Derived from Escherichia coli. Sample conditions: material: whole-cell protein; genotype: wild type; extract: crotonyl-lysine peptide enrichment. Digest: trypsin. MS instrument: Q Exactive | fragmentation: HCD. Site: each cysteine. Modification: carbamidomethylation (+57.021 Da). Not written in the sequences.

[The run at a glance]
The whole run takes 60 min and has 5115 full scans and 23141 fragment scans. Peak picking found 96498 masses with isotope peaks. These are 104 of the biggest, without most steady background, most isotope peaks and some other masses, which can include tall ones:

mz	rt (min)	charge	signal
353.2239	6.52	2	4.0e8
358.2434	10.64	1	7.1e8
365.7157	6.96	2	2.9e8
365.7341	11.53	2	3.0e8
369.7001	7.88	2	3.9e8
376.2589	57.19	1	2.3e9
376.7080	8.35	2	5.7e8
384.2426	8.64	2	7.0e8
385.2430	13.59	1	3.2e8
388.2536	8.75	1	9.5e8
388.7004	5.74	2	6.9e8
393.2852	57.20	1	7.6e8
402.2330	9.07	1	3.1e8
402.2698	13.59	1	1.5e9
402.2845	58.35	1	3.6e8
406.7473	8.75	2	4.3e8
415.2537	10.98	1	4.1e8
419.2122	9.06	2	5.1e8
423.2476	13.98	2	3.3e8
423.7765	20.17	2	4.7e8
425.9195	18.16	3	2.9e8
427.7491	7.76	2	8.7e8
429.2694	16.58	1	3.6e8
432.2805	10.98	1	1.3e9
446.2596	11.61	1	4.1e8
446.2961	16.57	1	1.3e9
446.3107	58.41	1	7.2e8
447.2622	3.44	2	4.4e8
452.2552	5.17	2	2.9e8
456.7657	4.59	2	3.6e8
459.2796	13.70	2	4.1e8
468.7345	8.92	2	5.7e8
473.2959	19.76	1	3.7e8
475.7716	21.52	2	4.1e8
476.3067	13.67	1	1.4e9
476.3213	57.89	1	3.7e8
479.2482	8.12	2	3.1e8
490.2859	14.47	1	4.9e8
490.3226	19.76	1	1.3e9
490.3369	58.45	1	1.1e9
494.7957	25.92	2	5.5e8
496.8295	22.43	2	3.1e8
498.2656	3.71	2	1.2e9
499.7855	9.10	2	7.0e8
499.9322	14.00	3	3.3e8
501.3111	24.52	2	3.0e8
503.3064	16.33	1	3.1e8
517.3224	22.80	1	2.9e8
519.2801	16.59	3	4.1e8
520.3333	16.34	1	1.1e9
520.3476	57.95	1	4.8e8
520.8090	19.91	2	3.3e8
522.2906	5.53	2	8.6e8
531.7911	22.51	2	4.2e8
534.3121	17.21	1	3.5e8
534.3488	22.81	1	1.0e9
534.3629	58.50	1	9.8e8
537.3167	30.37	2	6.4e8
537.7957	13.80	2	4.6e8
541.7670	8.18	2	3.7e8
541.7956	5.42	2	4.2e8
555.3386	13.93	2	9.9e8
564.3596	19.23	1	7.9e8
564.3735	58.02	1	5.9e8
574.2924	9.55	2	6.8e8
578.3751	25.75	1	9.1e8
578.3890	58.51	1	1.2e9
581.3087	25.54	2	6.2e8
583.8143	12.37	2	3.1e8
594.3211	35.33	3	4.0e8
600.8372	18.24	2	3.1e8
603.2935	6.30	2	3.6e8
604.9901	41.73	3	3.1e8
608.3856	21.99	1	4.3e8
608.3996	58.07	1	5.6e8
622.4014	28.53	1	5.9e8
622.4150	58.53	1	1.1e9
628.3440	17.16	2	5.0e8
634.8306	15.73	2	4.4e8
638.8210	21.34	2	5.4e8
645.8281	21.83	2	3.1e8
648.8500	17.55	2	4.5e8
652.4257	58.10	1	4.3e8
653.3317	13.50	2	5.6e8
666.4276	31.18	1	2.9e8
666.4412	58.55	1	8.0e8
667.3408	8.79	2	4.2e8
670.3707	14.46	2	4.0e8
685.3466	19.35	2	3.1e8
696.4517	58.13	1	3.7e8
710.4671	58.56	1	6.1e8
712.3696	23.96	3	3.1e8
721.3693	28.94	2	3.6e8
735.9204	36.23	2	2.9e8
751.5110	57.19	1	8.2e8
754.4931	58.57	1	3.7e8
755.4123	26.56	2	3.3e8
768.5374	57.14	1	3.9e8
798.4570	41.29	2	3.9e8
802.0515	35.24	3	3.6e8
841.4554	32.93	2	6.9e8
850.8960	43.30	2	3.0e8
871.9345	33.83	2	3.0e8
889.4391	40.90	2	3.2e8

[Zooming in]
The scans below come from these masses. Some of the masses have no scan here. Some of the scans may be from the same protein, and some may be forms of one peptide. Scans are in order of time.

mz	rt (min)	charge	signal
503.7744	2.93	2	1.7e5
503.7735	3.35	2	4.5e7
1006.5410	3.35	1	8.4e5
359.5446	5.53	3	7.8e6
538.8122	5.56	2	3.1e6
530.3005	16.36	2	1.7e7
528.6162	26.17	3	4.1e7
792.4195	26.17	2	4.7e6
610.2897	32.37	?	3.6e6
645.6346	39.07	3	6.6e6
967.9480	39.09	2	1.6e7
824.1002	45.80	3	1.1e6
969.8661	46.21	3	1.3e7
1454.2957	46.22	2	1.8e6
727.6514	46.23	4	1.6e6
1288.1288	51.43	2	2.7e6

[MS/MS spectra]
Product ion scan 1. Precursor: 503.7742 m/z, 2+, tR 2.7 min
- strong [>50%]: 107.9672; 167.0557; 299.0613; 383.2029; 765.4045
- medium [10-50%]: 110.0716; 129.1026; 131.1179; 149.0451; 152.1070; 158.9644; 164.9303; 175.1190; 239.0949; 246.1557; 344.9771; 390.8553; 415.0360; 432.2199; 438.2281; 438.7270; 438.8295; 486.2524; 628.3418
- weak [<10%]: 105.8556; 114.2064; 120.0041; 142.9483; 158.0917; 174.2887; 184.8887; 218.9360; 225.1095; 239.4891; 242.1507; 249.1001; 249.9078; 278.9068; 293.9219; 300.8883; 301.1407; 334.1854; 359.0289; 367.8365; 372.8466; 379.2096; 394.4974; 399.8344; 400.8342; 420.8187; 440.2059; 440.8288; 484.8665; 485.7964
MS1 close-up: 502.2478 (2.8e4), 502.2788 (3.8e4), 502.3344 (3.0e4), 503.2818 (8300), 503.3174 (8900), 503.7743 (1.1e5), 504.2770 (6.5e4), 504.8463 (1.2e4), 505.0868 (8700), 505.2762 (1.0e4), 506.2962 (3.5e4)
Possible sequences:
1. LQHK(cr)GEAR - firm, 99%
Peak assignments:
m/z 175.1190: y1+ +R
m/z 246.1557: y2+ +A
m/z 432.2199: y4+ +GE
m/z 628.3418: y5+ +K(cr)
m/z 765.4045: y6+ +H
m/z 383.2029: y6++
m/z 242.1507: b2+ +LQ
m/z 379.2096: b3+ +H
m/z 158.0917: y1-NH3+
m/z 438.2281: y7-H2O++
m/z 110.0716: imm H

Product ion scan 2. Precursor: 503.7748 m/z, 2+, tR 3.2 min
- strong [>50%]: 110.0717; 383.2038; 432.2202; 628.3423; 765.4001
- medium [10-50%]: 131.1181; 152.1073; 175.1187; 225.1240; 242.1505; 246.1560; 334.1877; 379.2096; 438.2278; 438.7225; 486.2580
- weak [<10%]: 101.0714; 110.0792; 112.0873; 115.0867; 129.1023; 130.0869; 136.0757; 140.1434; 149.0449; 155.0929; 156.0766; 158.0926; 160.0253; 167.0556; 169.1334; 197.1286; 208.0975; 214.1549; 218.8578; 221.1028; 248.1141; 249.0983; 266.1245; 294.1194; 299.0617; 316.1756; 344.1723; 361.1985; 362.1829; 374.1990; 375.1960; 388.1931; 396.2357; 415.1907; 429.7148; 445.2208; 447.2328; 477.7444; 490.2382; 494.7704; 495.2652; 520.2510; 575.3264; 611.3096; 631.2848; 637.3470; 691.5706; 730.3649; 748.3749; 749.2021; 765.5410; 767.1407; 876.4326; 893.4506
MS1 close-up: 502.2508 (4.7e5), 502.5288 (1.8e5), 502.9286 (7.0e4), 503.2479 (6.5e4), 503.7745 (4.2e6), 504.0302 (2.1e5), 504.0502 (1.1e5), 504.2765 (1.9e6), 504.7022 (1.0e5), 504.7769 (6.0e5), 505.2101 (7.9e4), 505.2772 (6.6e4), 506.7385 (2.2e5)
The same precursor as scan 1. Shared peaks include scan 1's b2+, b3+, y1+, y2+, y4+, y5+, y6+ and y6++.
Possible sequences:
1. LQHK(cr)GEAR - firm, 99%
Peak assignments:
m/z 175.1187: y1+ +R
m/z 246.1560: y2+ +A
m/z 375.1960: y3+ +E
m/z 432.2202: y4+ +G
m/z 628.3423: y5+ +K(cr)
m/z 765.4001: y6+ +H
m/z 383.2038: y6++
m/z 893.4506: y7+ +Q
m/z 447.2328: y7++
m/z 242.1505: b2+ +LQ
m/z 379.2096: b3+ +H
m/z 575.3264: b4+ +K(cr)
m/z 158.0926: y1-NH3+
m/z 415.1907: y4-NH3+
m/z 208.0975: y4-NH3++
m/z 611.3096: y5-NH3+
m/z 748.3749: y6-NH3+
m/z 374.1990: y6-H2O++
m/z 876.4326: y7-NH3+
m/z 438.2278: y7-H2O++
m/z 438.7225: y7-NH3++
m/z 225.1240: b2-NH3+
m/z 361.1985: b3-H2O+
m/z 362.1829: b3-NH3+
m/z 214.1549: a2+
m/z 494.7704: precursor-H2O++
m/z 495.2652: precursor-NH3++
m/z 266.1245: internal-QH
m/z 334.1877: internal-HK(cr)
m/z 520.2510: internal-HK(cr)GE
m/z 101.0714: imm Q
m/z 110.0717: imm H
m/z 112.0873: imm R-NH3

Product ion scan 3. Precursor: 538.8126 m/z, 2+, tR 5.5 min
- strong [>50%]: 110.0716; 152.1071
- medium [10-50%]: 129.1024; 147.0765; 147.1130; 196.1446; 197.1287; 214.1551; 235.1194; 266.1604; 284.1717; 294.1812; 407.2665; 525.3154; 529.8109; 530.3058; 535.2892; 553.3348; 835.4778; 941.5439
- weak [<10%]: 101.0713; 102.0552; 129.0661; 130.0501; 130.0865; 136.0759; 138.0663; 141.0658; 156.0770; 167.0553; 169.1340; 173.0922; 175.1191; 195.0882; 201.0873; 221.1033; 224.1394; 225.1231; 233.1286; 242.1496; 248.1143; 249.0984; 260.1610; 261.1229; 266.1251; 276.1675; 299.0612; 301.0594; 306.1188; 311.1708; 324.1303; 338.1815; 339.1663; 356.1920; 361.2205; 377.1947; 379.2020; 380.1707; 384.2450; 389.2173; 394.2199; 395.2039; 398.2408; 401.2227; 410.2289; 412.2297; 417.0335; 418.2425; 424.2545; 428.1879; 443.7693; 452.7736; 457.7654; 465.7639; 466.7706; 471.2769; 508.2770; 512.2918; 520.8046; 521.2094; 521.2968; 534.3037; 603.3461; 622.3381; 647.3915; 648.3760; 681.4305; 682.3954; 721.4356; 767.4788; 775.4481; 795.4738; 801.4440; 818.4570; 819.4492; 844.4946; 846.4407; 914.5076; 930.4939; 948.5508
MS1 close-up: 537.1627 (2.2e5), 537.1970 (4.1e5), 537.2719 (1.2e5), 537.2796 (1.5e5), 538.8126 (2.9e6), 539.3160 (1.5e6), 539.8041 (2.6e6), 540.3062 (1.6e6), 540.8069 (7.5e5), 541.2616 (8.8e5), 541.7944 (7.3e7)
Possible sequences:
1. QLNK(cr)LQHK - firm, 99%
Peak assignments:
m/z 147.1130: y1+ +K
m/z 284.1717: y2+ +H
m/z 412.2297: y3+ +Q
m/z 525.3154: y4+ +L
m/z 721.4356: y5+ +K(cr)
m/z 361.2205: y5++
m/z 835.4778: y6+ +N
m/z 418.2425: y6++
m/z 242.1496: b2+ +QL
m/z 356.1920: b3+ +N
m/z 465.7639: b7++
m/z 129.1024: y1-H2O+
m/z 130.0865: y1-NH3+
m/z 266.1604: y2-H2O+
m/z 394.2199: y3-H2O+
m/z 395.2039: y3-NH3+
m/z 818.4570: y6-NH3+
m/z 224.1394: b2-H2O+
m/z 225.1231: b2-NH3+
m/z 338.1815: b3-H2O+
m/z 339.1663: b3-NH3+
m/z 534.3037: b4-H2O+
m/z 535.2892: b4-NH3+
m/z 647.3915: b5-H2O+
m/z 648.3760: b5-NH3+
m/z 775.4481: b6-H2O+
m/z 101.0713: a1+
m/z 214.1551: a2+
m/z 529.8109: precursor-H2O++
m/z 530.3058: precursor-NH3++
m/z 266.1251: internal-QH
m/z 311.1708: internal-NK(cr)
m/z 424.2545: internal-LNK(cr)
m/z 110.0716: imm H

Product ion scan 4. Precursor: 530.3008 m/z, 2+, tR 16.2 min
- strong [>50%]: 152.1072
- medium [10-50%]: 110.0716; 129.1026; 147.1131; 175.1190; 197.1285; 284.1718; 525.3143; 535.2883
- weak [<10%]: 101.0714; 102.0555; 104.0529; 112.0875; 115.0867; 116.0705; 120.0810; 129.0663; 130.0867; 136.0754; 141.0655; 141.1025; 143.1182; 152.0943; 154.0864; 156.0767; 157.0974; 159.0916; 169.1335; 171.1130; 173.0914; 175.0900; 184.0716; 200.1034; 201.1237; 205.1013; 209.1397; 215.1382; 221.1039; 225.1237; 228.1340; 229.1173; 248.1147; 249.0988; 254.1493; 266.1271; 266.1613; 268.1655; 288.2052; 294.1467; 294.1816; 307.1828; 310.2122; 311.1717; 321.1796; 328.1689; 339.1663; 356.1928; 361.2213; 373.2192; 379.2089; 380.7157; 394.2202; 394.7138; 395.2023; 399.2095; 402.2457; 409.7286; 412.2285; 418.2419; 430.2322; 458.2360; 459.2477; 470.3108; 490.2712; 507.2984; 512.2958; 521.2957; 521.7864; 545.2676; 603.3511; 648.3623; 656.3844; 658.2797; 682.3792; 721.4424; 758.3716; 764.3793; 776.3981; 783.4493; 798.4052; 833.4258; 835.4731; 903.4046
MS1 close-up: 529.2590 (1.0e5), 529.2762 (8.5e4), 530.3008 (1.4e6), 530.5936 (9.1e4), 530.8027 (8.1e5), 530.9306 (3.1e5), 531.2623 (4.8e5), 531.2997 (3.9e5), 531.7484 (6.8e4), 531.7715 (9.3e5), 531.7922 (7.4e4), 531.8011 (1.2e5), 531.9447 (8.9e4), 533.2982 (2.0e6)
Against scan 3, the neutral mass is about 17.02 Da lighter. The peaks in common include scan 3's y1+, y2+, y3+, y4+, y5+, y5++, y6+ and y6++. Shifted by that mass: scan 3's b2+ to 225.1237, b3+ to 339.1663.
Possible sequences:
1. (pyro)-QLNK(cr)LQHK - firm, 99%
Peak assignments:
m/z 147.1131: y1+ +K
m/z 284.1718: y2+ +H
m/z 412.2285: y3+ +Q
m/z 525.3143: y4+ +L
m/z 721.4424: y5+ +K(cr)
m/z 361.2213: y5++
m/z 835.4731: y6+ +N
m/z 418.2419: y6++
m/z 225.1237: b2+ +(pyro)-QL
m/z 339.1663: b3+ +N
m/z 535.2883: b4+ +K(cr)
m/z 129.1026: y1-H2O+
m/z 130.0867: y1-NH3+
m/z 266.1613: y2-H2O+
m/z 394.2202: y3-H2O+
m/z 395.2023: y3-NH3+
m/z 409.7286: y6-NH3++
m/z 197.1285: a2+
m/z 311.1717: a3+
m/z 521.2957: precursor-H2O++
m/z 521.7864: precursor-NH3++
m/z 379.2089: internal-LQH
m/z 101.0714: imm Q
m/z 110.0716: imm H

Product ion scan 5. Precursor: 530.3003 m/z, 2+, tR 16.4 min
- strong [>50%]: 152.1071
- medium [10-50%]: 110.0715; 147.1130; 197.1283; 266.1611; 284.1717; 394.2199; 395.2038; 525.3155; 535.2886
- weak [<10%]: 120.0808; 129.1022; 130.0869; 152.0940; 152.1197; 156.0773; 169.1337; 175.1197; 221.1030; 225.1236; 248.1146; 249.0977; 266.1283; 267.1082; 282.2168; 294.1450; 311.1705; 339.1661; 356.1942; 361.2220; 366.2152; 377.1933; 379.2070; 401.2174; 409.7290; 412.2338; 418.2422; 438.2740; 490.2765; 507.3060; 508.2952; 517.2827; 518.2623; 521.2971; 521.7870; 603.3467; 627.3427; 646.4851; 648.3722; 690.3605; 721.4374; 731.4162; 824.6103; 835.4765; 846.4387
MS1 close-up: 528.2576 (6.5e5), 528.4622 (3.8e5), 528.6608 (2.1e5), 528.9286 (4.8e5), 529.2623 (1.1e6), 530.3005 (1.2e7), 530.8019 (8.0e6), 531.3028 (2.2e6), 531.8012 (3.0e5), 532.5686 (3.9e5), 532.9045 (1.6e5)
The same precursor as scan 4 and at about the same time. Shared peaks include scan 4's y1+, y2+, y3+, y4+, y5+, y5++, y6+ and y6++.
Possible sequences:
1. (pyro)-QLNK(cr)LQHK - firm, 99%
Peak assignments:
m/z 147.1130: y1+ +K
m/z 284.1717: y2+ +H
m/z 412.2338: y3+ +Q
m/z 525.3155: y4+ +L
m/z 721.4374: y5+ +K(cr)
m/z 361.2220: y5++
m/z 835.4765: y6+ +N
m/z 418.2422: y6++
m/z 225.1236: b2+ +(pyro)-QL
m/z 339.1661: b3+ +N
m/z 535.2886: b4+ +K(cr)
m/z 648.3722: b5+ +L
m/z 129.1022: y1-H2O+
m/z 130.0869: y1-NH3+
m/z 266.1611: y2-H2O+
m/z 394.2199: y3-H2O+
m/z 395.2038: y3-NH3+
m/z 507.3060: y4-H2O+
m/z 409.7290: y6-NH3++
m/z 517.2827: b4-H2O+
m/z 518.2623: b4-NH3+
m/z 197.1283: a2+
m/z 311.1705: a3+
m/z 521.2971: precursor-H2O++
m/z 521.7870: precursor-NH3++
m/z 379.2070: internal-LQH
m/z 438.2740: internal-K(cr)LQ
m/z 110.0715: imm H

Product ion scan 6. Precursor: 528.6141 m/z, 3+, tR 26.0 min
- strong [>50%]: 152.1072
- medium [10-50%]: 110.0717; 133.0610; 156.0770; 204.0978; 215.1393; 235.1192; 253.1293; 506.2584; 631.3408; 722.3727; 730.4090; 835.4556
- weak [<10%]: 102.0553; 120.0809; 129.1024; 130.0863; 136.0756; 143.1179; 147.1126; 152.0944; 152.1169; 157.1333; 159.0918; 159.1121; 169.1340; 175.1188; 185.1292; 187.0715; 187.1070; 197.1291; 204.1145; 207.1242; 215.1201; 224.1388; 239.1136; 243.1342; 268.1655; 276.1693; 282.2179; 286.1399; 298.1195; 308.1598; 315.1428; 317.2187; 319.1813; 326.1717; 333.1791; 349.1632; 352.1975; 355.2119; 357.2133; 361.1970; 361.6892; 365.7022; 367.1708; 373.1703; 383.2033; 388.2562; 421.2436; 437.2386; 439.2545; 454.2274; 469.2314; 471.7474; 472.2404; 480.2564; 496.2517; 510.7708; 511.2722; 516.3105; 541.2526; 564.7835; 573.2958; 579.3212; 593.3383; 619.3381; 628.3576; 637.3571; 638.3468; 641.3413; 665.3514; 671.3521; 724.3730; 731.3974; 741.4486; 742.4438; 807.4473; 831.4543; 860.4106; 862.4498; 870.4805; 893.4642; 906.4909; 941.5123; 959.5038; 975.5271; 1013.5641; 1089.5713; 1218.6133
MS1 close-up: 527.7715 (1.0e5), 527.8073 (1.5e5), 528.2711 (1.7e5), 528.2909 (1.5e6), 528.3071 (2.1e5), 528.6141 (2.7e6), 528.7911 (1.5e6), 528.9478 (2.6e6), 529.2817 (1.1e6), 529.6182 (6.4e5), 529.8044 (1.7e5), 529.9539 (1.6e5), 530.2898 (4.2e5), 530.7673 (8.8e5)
Possible sequences:
1. LEK(cr)WQTHLINPH - good, 90%
Peak assignments:
m/z 156.0770: y1+ +H
m/z 253.1293: y2+ +P
m/z 367.1708: y3+ +N
m/z 480.2564: y4+ +I
m/z 593.3383: y5+ +L
m/z 730.4090: y6+ +H
m/z 365.7022: y6++
m/z 831.4543: y7+ +T
m/z 959.5038: y8+ +Q
m/z 573.2958: y9++ +W
m/z 671.3521: y10++ +K(cr)
m/z 243.1342: b2+ +LE
m/z 439.2545: b3+ +K(cr)
m/z 496.2517: b7++
m/z 235.1192: y2-H2O+
m/z 349.1632: y3-H2O+
m/z 471.7474: y8-NH3++
m/z 564.7835: y9-NH3++
m/z 421.2436: b3-H2O+
m/z 215.1393: a2+
m/z 352.1975: internal-THL
m/z 102.0553: imm E
m/z 110.0717: imm H
m/z 159.0918: imm W

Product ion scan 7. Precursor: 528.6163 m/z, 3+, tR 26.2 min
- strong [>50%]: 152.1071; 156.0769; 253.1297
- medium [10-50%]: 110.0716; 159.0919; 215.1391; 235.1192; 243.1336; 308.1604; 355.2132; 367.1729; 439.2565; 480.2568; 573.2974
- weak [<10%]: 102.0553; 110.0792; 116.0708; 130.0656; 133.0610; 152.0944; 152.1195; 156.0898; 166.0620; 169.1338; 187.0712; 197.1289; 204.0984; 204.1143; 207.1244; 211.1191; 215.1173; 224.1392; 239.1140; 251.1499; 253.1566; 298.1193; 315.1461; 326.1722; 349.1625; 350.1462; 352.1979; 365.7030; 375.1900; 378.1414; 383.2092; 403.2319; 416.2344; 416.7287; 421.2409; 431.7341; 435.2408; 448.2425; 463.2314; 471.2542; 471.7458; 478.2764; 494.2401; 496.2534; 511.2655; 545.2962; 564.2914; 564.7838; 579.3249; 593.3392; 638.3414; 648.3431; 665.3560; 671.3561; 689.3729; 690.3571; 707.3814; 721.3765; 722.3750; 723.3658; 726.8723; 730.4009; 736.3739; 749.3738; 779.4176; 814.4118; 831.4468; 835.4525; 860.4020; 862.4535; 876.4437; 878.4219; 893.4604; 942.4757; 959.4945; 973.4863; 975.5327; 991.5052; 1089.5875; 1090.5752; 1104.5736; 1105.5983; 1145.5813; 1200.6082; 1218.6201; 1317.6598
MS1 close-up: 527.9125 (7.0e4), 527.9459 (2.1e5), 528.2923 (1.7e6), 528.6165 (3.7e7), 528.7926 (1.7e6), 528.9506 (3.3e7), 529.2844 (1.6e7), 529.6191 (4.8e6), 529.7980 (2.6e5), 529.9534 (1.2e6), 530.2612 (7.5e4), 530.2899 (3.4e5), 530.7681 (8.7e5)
The same precursor as scan 6 and at about the same time. Shared peaks include that scan's y3+, y4+, y5+, y6+, y6++, y7+, y9++ and y10++.
Possible sequences:
1. LEK(cr)WQTHLINPH - good, 90%
Peak assignments:
m/z 156.0769: y1+ +H
m/z 253.1297: y2+ +P
m/z 367.1729: y3+ +N
m/z 480.2568: y4+ +I
m/z 593.3392: y5+ +L
m/z 730.4009: y6+ +H
m/z 365.7030: y6++
m/z 831.4468: y7+ +T
m/z 1145.5813: y9+ +WQ
m/z 573.2974: y9++
m/z 671.3561: y10++ +K(cr)
m/z 243.1336: b2+ +LE
m/z 439.2565: b3+ +K(cr)
m/z 991.5052: b7+
m/z 496.2534: b7++
m/z 1104.5736: b8+ +L
m/z 235.1192: y2-H2O+
m/z 349.1625: y3-H2O+
m/z 350.1462: y3-NH3+
m/z 463.2314: y4-NH3+
m/z 814.4118: y7-NH3+
m/z 942.4757: y8-NH3+
m/z 471.2542: y8-H2O++
m/z 471.7458: y8-NH3++
m/z 564.2914: y9-H2O++
m/z 564.7838: y9-NH3++
m/z 726.8723: y11-H2O++
m/z 421.2409: b3-H2O+
m/z 736.3739: b5-NH3+
m/z 973.4863: b7-H2O+
m/z 215.1391: a2+
m/z 211.1191: internal-TH-CO
m/z 239.1140: internal-TH
m/z 251.1499: internal-HL
m/z 308.1604: internal-EK(cr)-H2O
m/z 315.1461: internal-WQ
m/z 326.1722: internal-EK(cr)
m/z 352.1979: internal-THL
m/z 355.2132: internal-K(cr)W-CO
m/z 383.2092: internal-K(cr)W
m/z 478.2764: internal-HLIN
m/z 511.2655: internal-K(cr)WQ
m/z 102.0553: imm E
m/z 110.0716: imm H
m/z 159.0919: imm W

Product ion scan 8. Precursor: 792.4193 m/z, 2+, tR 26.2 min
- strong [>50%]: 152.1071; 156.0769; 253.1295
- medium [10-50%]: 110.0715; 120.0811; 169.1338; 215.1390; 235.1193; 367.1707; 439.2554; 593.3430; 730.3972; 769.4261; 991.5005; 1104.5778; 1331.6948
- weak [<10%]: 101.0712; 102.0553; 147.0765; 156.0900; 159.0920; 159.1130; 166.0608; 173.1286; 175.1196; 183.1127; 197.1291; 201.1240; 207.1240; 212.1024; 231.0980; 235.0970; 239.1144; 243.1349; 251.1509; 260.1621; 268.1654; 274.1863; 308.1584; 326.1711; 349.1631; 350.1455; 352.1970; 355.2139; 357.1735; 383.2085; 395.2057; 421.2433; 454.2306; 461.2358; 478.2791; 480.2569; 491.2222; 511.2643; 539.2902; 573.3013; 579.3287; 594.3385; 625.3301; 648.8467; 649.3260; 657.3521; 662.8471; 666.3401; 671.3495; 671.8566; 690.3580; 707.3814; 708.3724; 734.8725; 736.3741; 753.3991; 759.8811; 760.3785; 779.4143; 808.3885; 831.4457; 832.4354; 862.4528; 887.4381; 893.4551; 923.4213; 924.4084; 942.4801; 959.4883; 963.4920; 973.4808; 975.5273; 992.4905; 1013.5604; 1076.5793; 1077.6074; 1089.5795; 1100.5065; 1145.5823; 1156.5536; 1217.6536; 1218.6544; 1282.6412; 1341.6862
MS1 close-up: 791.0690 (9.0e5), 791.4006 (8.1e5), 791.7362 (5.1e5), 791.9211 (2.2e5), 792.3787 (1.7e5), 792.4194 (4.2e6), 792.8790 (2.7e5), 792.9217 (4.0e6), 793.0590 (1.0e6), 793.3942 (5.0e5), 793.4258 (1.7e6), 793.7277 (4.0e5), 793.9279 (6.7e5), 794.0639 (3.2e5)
The same neutral mass as scan 7, at another charge and at about the same time. Shared peaks include that scan's y3+, y4+, y5+, y6+, y7+, y9+, y9++ and y10++.
Possible sequences:
1. LEK(cr)WQTHLINPH - good, 90%
Peak assignments:
m/z 156.0769: y1+ +H
m/z 253.1295: y2+ +P
m/z 367.1707: y3+ +N
m/z 480.2569: y4+ +I
m/z 593.3430: y5+ +L
m/z 730.3972: y6+ +H
m/z 831.4457: y7+ +T
m/z 959.4883: y8+ +Q
m/z 1145.5823: y9+ +W
m/z 573.3013: y9++
m/z 1341.6862: y10+ +K(cr)
m/z 671.3495: y10++
m/z 243.1349: b2+ +LE
m/z 439.2554: b3+ +K(cr)
m/z 625.3301: b4+ +W
m/z 753.3991: b5+ +Q
m/z 991.5005: b7+ +TH
m/z 1104.5778: b8+ +L
m/z 1217.6536: b9+ +I
m/z 1331.6948: b10+ +N
m/z 235.1193: y2-H2O+
m/z 349.1631: y3-H2O+
m/z 350.1455: y3-NH3+
m/z 942.4801: y8-NH3+
m/z 662.8471: y10-NH3++
m/z 421.2433: b3-H2O+
m/z 736.3741: b5-NH3+
m/z 973.4808: b7-H2O+
m/z 657.3521: b10-H2O++
m/z 215.1390: a2+
m/z 1076.5793: a8+
m/z 212.1024: internal-NP
m/z 239.1144: internal-TH
m/z 251.1509: internal-HL
m/z 308.1584: internal-EK(cr)-H2O
m/z 326.1711: internal-EK(cr)
m/z 352.1970: internal-THL
m/z 355.2139: internal-K(cr)W-CO
m/z 383.2085: internal-K(cr)W
m/z 478.2791: internal-HLIN
m/z 511.2643: internal-K(cr)WQ
m/z 101.0712: imm Q
m/z 102.0553: imm E
m/z 110.0715: imm H
m/z 159.0920: imm W
m/z 671.8566: y10++ iso1
m/z 1218.6544: b9+ iso1

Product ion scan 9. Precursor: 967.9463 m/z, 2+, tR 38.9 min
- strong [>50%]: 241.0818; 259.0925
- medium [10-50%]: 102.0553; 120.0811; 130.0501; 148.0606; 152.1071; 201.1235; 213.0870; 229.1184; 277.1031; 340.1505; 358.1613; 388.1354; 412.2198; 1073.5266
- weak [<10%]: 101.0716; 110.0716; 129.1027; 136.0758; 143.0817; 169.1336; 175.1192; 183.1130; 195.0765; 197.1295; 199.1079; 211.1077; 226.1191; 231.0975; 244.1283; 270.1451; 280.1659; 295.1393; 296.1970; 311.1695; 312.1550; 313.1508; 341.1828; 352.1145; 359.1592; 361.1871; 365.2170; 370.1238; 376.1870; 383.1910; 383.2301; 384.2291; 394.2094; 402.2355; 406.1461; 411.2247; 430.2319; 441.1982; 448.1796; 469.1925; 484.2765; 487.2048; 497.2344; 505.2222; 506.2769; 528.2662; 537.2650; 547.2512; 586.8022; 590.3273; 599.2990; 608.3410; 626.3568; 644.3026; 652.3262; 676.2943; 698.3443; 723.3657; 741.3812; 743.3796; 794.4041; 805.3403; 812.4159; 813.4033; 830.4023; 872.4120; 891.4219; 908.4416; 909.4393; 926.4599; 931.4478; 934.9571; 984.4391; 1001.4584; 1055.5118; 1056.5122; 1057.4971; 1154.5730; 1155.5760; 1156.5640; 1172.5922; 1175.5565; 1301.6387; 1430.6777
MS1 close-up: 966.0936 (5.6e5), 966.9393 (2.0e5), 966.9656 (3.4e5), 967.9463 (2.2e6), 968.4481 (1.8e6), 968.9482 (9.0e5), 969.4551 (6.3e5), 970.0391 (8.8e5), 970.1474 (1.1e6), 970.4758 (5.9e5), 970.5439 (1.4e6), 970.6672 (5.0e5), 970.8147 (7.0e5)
Possible sequences:
1. AATSVK(cr)DANFVEEVEEE - firm, 99%
Peak assignments:
m/z 148.0606: y1+ +E
m/z 277.1031: y2+ +E
m/z 406.1461: y3+ +E
m/z 143.0817: b2+ +AA
m/z 244.1283: b3+ +T
m/z 430.2319: b5+ +SV
m/z 626.3568: b6+ +K(cr)
m/z 741.3812: b7+ +D
m/z 812.4159: b8+ +A
m/z 926.4599: b9+ +N
m/z 1073.5266: b10+ +F
m/z 537.2650: b10++
m/z 1172.5922: b11+ +V
m/z 586.8022: b11++
m/z 1301.6387: b12+ +E
m/z 1430.6777: b13+ +E
m/z 130.0501: y1-H2O+
m/z 259.0925: y2-H2O+
m/z 388.1354: y3-H2O+
m/z 487.2048: y4-H2O+
m/z 226.1191: b3-H2O+
m/z 313.1508: b4-H2O+
m/z 412.2198: b5-H2O+
m/z 608.3410: b6-H2O+
m/z 723.3657: b7-H2O+
m/z 794.4041: b8-H2O+
m/z 908.4416: b9-H2O+
m/z 909.4393: b9-NH3+
m/z 1055.5118: b10-H2O+
m/z 528.2662: b10-H2O++
m/z 1155.5760: b11-NH3+
m/z 402.2355: a5+
m/z 201.1235: internal-VE-CO
m/z 211.1077: internal-VE-H2O
m/z 229.1184: internal-VE
m/z 296.1970: internal-VK(cr)
m/z 312.1550: internal-K(cr)D
m/z 340.1505: internal-VEE-H2O
m/z 358.1613: internal-VEE
m/z 361.1871: internal-NFV
m/z 365.2170: internal-SVK(cr)-H2O
m/z 376.1870: internal-FVE
m/z 383.1910: internal-K(cr)DA
m/z 383.2301: internal-SVK(cr)
m/z 411.2247: internal-VK(cr)D
m/z 448.1796: internal-DANF
m/z 484.2765: internal-TSVK(cr)
m/z 497.2344: internal-K(cr)DAN
m/z 102.0553: imm E
m/z 120.0811: imm F

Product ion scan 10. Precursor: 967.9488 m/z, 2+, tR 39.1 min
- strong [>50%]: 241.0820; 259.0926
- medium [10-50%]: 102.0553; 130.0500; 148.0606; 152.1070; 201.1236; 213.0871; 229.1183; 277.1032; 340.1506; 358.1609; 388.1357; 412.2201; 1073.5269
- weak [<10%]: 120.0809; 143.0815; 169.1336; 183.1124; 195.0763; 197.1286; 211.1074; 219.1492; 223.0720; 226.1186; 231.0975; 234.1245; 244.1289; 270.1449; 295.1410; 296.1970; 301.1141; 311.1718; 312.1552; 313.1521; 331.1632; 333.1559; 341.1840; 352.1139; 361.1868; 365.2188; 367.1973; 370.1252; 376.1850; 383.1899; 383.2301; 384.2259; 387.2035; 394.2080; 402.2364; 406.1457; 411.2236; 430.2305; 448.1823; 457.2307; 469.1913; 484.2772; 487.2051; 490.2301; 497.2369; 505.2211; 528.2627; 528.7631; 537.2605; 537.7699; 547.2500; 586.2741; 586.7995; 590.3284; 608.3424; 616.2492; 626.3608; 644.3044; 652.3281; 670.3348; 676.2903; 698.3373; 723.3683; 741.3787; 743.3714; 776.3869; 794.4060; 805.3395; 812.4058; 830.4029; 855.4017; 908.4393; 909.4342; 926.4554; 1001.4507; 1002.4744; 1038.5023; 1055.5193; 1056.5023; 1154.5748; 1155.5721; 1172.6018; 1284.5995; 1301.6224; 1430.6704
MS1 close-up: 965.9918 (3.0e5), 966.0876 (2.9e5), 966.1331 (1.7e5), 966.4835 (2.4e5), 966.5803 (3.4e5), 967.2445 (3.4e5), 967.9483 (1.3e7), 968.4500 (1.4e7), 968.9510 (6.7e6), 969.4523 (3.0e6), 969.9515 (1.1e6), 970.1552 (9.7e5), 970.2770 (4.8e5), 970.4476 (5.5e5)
The same precursor as scan 9 and at about the same time. The peaks in common include that scan's b10++, b11+, b11++, b12+, b13+, y1+, y2+ and y3+.
Possible sequences:
1. AATSVK(cr)DANFVEEVEEE - firm, 99%
Peak assignments:
m/z 148.0606: y1+ +E
m/z 277.1032: y2+ +E
m/z 406.1457: y3+ +E
m/z 505.2211: y4+ +V
m/z 143.0815: b2+ +AA
m/z 244.1289: b3+ +T
m/z 331.1632: b4+ +S
m/z 430.2305: b5+ +V
m/z 626.3608: b6+ +K(cr)
m/z 741.3787: b7+ +D
m/z 812.4058: b8+ +A
m/z 926.4554: b9+ +N
m/z 1073.5269: b10+ +F
m/z 537.2605: b10++
m/z 1172.6018: b11+ +V
m/z 586.7995: b11++
m/z 1301.6224: b12+ +E
m/z 1430.6704: b13+ +E
m/z 130.0500: y1-H2O+
m/z 259.0926: y2-H2O+
m/z 388.1357: y3-H2O+
m/z 487.2051: y4-H2O+
m/z 616.2492: y5-H2O+
m/z 226.1186: b3-H2O+
m/z 313.1521: b4-H2O+
m/z 412.2201: b5-H2O+
m/z 608.3424: b6-H2O+
m/z 723.3683: b7-H2O+
m/z 794.4060: b8-H2O+
m/z 908.4393: b9-H2O+
m/z 909.4342: b9-NH3+
m/z 1055.5193: b10-H2O+
m/z 1056.5023: b10-NH3+
m/z 528.2627: b10-H2O++
m/z 528.7631: b10-NH3++
m/z 1154.5748: b11-H2O+
m/z 1155.5721: b11-NH3+
m/z 1284.5995: b12-NH3+
m/z 402.2364: a5+
m/z 201.1236: internal-VE-CO
m/z 211.1074: internal-VE-H2O
m/z 229.1183: internal-VE
m/z 296.1970: internal-VK(cr)
m/z 301.1141: internal-DAN
m/z 312.1552: internal-K(cr)D
m/z 333.1559: internal-ANF
m/z 340.1506: internal-VEE-H2O
m/z 358.1609: internal-VEE
m/z 361.1868: internal-NFV
m/z 365.2188: internal-SVK(cr)-H2O
m/z 376.1850: internal-FVE
m/z 383.1899: internal-K(cr)DA
m/z 383.2301: internal-SVK(cr)
m/z 411.2236: internal-VK(cr)D
m/z 448.1823: internal-DANF
m/z 457.2307: internal-VEEV
m/z 484.2772: internal-TSVK(cr)
m/z 490.2301: internal-NFVE
m/z 497.2369: internal-K(cr)DAN
m/z 102.0553: imm E
m/z 120.0809: imm F

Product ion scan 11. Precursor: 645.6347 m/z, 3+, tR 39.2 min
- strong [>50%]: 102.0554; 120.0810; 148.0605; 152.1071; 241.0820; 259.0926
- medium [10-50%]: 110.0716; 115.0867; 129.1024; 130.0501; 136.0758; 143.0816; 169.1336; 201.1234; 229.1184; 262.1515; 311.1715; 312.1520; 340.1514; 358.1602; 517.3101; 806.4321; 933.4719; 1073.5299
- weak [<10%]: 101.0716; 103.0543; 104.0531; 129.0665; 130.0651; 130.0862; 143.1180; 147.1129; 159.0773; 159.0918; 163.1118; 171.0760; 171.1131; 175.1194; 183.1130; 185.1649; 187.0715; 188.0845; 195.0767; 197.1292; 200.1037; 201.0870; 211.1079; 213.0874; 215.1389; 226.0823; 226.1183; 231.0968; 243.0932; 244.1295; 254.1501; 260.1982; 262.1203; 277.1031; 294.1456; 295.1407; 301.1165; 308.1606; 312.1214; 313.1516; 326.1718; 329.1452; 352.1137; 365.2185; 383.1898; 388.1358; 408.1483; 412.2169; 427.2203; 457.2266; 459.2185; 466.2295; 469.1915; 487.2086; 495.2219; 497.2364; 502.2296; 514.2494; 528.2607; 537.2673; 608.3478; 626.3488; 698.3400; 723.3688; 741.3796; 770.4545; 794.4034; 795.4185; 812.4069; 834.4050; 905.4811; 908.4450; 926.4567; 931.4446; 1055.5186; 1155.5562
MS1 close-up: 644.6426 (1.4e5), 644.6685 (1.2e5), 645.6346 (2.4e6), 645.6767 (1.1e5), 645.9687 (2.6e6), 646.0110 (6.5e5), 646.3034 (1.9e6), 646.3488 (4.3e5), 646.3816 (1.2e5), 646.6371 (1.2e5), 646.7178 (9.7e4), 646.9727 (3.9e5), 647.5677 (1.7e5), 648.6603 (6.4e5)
Same neutral mass as scan 10, at another charge and at about the same time. Shared peaks include scan 10's b3+, b6+, b7+, b9+, b10+, b10++, y1+ and y2+.
Possible sequences:
1. AATSVK(cr)DANFVEEVEEE - firm, 99%
Peak assignments:
m/z 148.0605: y1+ +E
m/z 277.1031: y2+ +E
m/z 143.0816: b2+ +AA
m/z 244.1295: b3+ +T
m/z 626.3488: b6+ +SVK(cr)
m/z 741.3796: b7+ +D
m/z 926.4567: b9+ +AN
m/z 1073.5299: b10+ +F
m/z 537.2673: b10++
m/z 130.0501: y1-H2O+
m/z 259.0926: y2-H2O+
m/z 388.1358: y3-H2O+
m/z 487.2086: y4-H2O+
m/z 226.1183: b3-H2O+
m/z 313.1516: b4-H2O+
m/z 412.2169: b5-H2O+
m/z 723.3688: b7-H2O+
m/z 794.4034: b8-H2O+
m/z 908.4450: b9-H2O+
m/z 1055.5186: b10-H2O+
m/z 528.2607: b10-H2O++
m/z 115.0867: a2+
m/z 301.1165: internal-DAN
m/z 340.1514: internal-VEE-H2O
m/z 358.1602: internal-VEE
m/z 383.1898: internal-K(cr)DA
m/z 457.2266: internal-VEEV
m/z 497.2364: internal-K(cr)DAN
m/z 102.0554: imm E
m/z 120.0810: imm F

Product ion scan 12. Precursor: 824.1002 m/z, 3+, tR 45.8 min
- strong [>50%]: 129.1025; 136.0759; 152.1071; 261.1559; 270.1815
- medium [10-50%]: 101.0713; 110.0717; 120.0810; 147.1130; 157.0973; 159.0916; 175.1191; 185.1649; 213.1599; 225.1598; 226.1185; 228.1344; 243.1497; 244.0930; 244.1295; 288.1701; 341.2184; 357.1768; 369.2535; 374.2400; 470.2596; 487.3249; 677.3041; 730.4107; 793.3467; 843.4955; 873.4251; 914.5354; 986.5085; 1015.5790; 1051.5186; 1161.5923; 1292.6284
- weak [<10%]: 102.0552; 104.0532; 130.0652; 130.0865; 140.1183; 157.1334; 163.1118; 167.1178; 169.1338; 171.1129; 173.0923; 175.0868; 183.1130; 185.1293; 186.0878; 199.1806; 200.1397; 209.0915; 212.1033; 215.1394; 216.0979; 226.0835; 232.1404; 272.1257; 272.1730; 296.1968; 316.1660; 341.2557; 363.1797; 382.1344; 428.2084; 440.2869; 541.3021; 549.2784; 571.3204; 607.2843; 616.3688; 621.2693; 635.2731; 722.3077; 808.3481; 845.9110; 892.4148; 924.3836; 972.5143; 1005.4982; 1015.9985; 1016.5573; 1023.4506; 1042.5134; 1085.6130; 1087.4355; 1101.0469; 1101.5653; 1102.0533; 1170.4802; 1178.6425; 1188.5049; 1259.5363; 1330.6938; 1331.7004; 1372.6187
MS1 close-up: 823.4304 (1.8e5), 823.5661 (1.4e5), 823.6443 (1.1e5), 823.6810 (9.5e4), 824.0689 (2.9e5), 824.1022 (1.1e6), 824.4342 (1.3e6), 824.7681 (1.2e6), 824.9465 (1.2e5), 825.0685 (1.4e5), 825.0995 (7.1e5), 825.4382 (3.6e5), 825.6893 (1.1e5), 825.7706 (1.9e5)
Possible sequences:
1. GVLVASGK(cr)HEDMYTAINELINK - good, 90%
Peak assignments:
m/z 147.1130: y1+ +K
m/z 261.1559: y2+ +N
m/z 374.2400: y3+ +I
m/z 487.3249: y4+ +L
m/z 616.3688: y5+ +E
m/z 730.4107: y6+ +N
m/z 843.4955: y7+ +I
m/z 914.5354: y8+ +A
m/z 1015.5790: y9+ +T
m/z 1178.6425: y10+ +Y
m/z 845.9110: y14++
m/z 1015.9985: y17++ +SGK(cr)
m/z 1051.5186: y18++ +A
m/z 1101.0469: y19++ +V
m/z 157.0973: b2+ +GV
m/z 270.1815: b3+ +L
m/z 369.2535: b4+ +V
m/z 440.2869: b5+ +A
m/z 1161.5923: b11+
m/z 1292.6284: b12+ +M
m/z 130.0865: y1-NH3+
m/z 244.1295: y2-NH3+
m/z 1042.5134: y18-H2O++
m/z 129.1025: a2+
m/z 341.2557: a4+
m/z 157.1334: internal-AI-CO
m/z 171.1129: internal-VA
m/z 173.0923: internal-TA
m/z 185.1293: internal-AI
m/z 185.1649: internal-VL-CO
m/z 200.1397: internal-IN-CO
m/z 213.1599: internal-VL
m/z 216.0979: internal-ASG
m/z 226.0835: internal-NE-H2O
m/z 228.1344: internal-IN
m/z 244.0930: internal-NE
m/z 341.2184: internal-LIN
m/z 357.1768: internal-INE
m/z 382.1344: internal-HED
m/z 470.2596: internal-INEL
m/z 102.0552: imm E
m/z 104.0532: imm M
m/z 110.0717: imm H
m/z 136.0759: imm Y

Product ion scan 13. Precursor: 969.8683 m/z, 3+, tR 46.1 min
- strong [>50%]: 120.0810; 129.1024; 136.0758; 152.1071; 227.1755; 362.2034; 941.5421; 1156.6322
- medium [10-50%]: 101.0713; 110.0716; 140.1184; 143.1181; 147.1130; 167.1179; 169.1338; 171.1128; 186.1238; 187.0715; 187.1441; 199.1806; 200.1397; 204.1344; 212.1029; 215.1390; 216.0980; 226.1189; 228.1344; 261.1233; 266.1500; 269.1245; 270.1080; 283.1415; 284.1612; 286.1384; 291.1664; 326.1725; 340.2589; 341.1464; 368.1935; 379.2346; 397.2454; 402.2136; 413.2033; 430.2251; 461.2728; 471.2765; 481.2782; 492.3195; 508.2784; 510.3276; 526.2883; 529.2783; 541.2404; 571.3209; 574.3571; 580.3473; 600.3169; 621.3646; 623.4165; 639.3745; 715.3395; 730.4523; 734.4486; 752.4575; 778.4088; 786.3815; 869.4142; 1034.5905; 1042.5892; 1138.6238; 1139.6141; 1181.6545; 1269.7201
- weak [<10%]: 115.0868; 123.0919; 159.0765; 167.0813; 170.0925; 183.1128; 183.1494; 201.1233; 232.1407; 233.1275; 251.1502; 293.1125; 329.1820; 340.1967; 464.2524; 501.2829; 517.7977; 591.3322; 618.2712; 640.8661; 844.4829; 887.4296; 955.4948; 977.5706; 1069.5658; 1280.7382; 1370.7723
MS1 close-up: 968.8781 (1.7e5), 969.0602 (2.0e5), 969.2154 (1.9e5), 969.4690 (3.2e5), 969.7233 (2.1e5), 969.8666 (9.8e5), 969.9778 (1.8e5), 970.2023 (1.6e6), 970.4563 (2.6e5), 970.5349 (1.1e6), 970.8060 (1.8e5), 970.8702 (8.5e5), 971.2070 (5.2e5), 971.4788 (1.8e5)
Possible sequences:
1. IILSK(cr)EPQGFVADATINTPNGVLVASGK - good, 90%
Peak assignments:
m/z 147.1130: y1+ +K
m/z 204.1344: y2+ +G
m/z 291.1664: y3+ +S
m/z 362.2034: y4+ +A
m/z 461.2728: y5+ +V
m/z 574.3571: y6+ +L
m/z 730.4523: y8+ +GV
m/z 844.4829: y9+ +N
m/z 941.5421: y10+ +P
m/z 471.2765: y10++
m/z 1042.5892: y11+ +T
m/z 1156.6322: y12+ +N
m/z 1269.7201: y13+ +I
m/z 1370.7723: y14+ +T
m/z 227.1755: b2+ +II
m/z 340.2589: b3+ +L
m/z 623.4165: b5+ +SK(cr)
m/z 752.4575: b6+ +E
m/z 977.5706: b8+ +PQ
m/z 1034.5905: b9+ +G
m/z 517.7977: b9++
m/z 1181.6545: b10+ +F
m/z 591.3322: b10++
m/z 640.8661: b11++ +V
m/z 129.1024: y1-H2O+
m/z 186.1238: y2-H2O+
m/z 1138.6238: y12-H2O+
m/z 1139.6141: y12-NH3+
m/z 1069.5658: y22-H2O++
m/z 734.4486: b6-H2O+
m/z 199.1806: a2+
m/z 143.1181: internal-VA-CO
m/z 159.0765: internal-AS
m/z 171.1128: internal-VA
m/z 183.1128: internal-LS-H2O
m/z 187.0715: internal-AD
m/z 187.1441: internal-TI-CO
m/z 200.1397: internal-IN-CO
m/z 201.1233: internal-LS
m/z 212.1029: internal-PN
m/z 215.1390: internal-TI
m/z 216.0980: internal-NT
m/z 226.1189: internal-PQ
m/z 228.1344: internal-IN
m/z 266.1500: internal-SK(cr)-H2O
m/z 269.1245: internal-PNG
m/z 283.1415: internal-PQG
m/z 284.1612: internal-SK(cr)
m/z 286.1384: internal-VAD
m/z 326.1725: internal-K(cr)E
m/z 329.1820: internal-TIN
m/z 368.1935: internal-PNGV
m/z 379.2346: internal-LSK(cr)-H2O
m/z 397.2454: internal-LSK(cr)
m/z 413.2033: internal-SK(cr)E
m/z 481.2782: internal-PNGVL
m/z 510.3276: internal-ILSK(cr)
m/z 526.2883: internal-LSK(cr)E
m/z 529.2783: internal-PQGFV
m/z 580.3473: internal-PNGVLV
m/z 600.3169: internal-PQGFVA
m/z 101.0713: imm Q
m/z 120.0810: imm F

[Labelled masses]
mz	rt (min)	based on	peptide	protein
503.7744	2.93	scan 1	LQHK(cr)GEAR	yfiA
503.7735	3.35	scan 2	LQHK(cr)GEAR	yfiA
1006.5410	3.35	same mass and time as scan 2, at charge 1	LQHK(cr)GEAR	yfiA
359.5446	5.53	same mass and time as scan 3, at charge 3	QLNK(cr)LQHK	yfiA
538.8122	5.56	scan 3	QLNK(cr)LQHK	yfiA
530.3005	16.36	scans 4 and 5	(pyro)-QLNK(cr)LQHK	yfiA
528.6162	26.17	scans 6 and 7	LEK(cr)WQTHLINPH	yfiA
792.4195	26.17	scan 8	LEK(cr)WQTHLINPH	yfiA
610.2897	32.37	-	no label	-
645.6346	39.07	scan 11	AATSVK(cr)DANFVEEVEEE	yfiA
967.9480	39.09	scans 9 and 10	AATSVK(cr)DANFVEEVEEE	yfiA
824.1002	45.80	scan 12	GVLVASGK(cr)HEDMYTAINELINK	yfiA
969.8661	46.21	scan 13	IILSK(cr)EPQGFVADATINTPNGVLVASGK	yfiA
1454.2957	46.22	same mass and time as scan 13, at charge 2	IILSK(cr)EPQGFVADATINTPNGVLVASGK	yfiA
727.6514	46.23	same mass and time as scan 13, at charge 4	IILSK(cr)EPQGFVADATINTPNGVLVASGK	yfiA
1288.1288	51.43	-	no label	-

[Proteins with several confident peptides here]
- Scans 1, 2, 3, 4, 5, 6, 7, 8, 9, 10, 11, 12 and 13: 6 peptides of Ribosome-associated factor Y (yfiA, P0AD51). These scans cover residues 27-80, 84-95 and 97-113 of its 113 residues.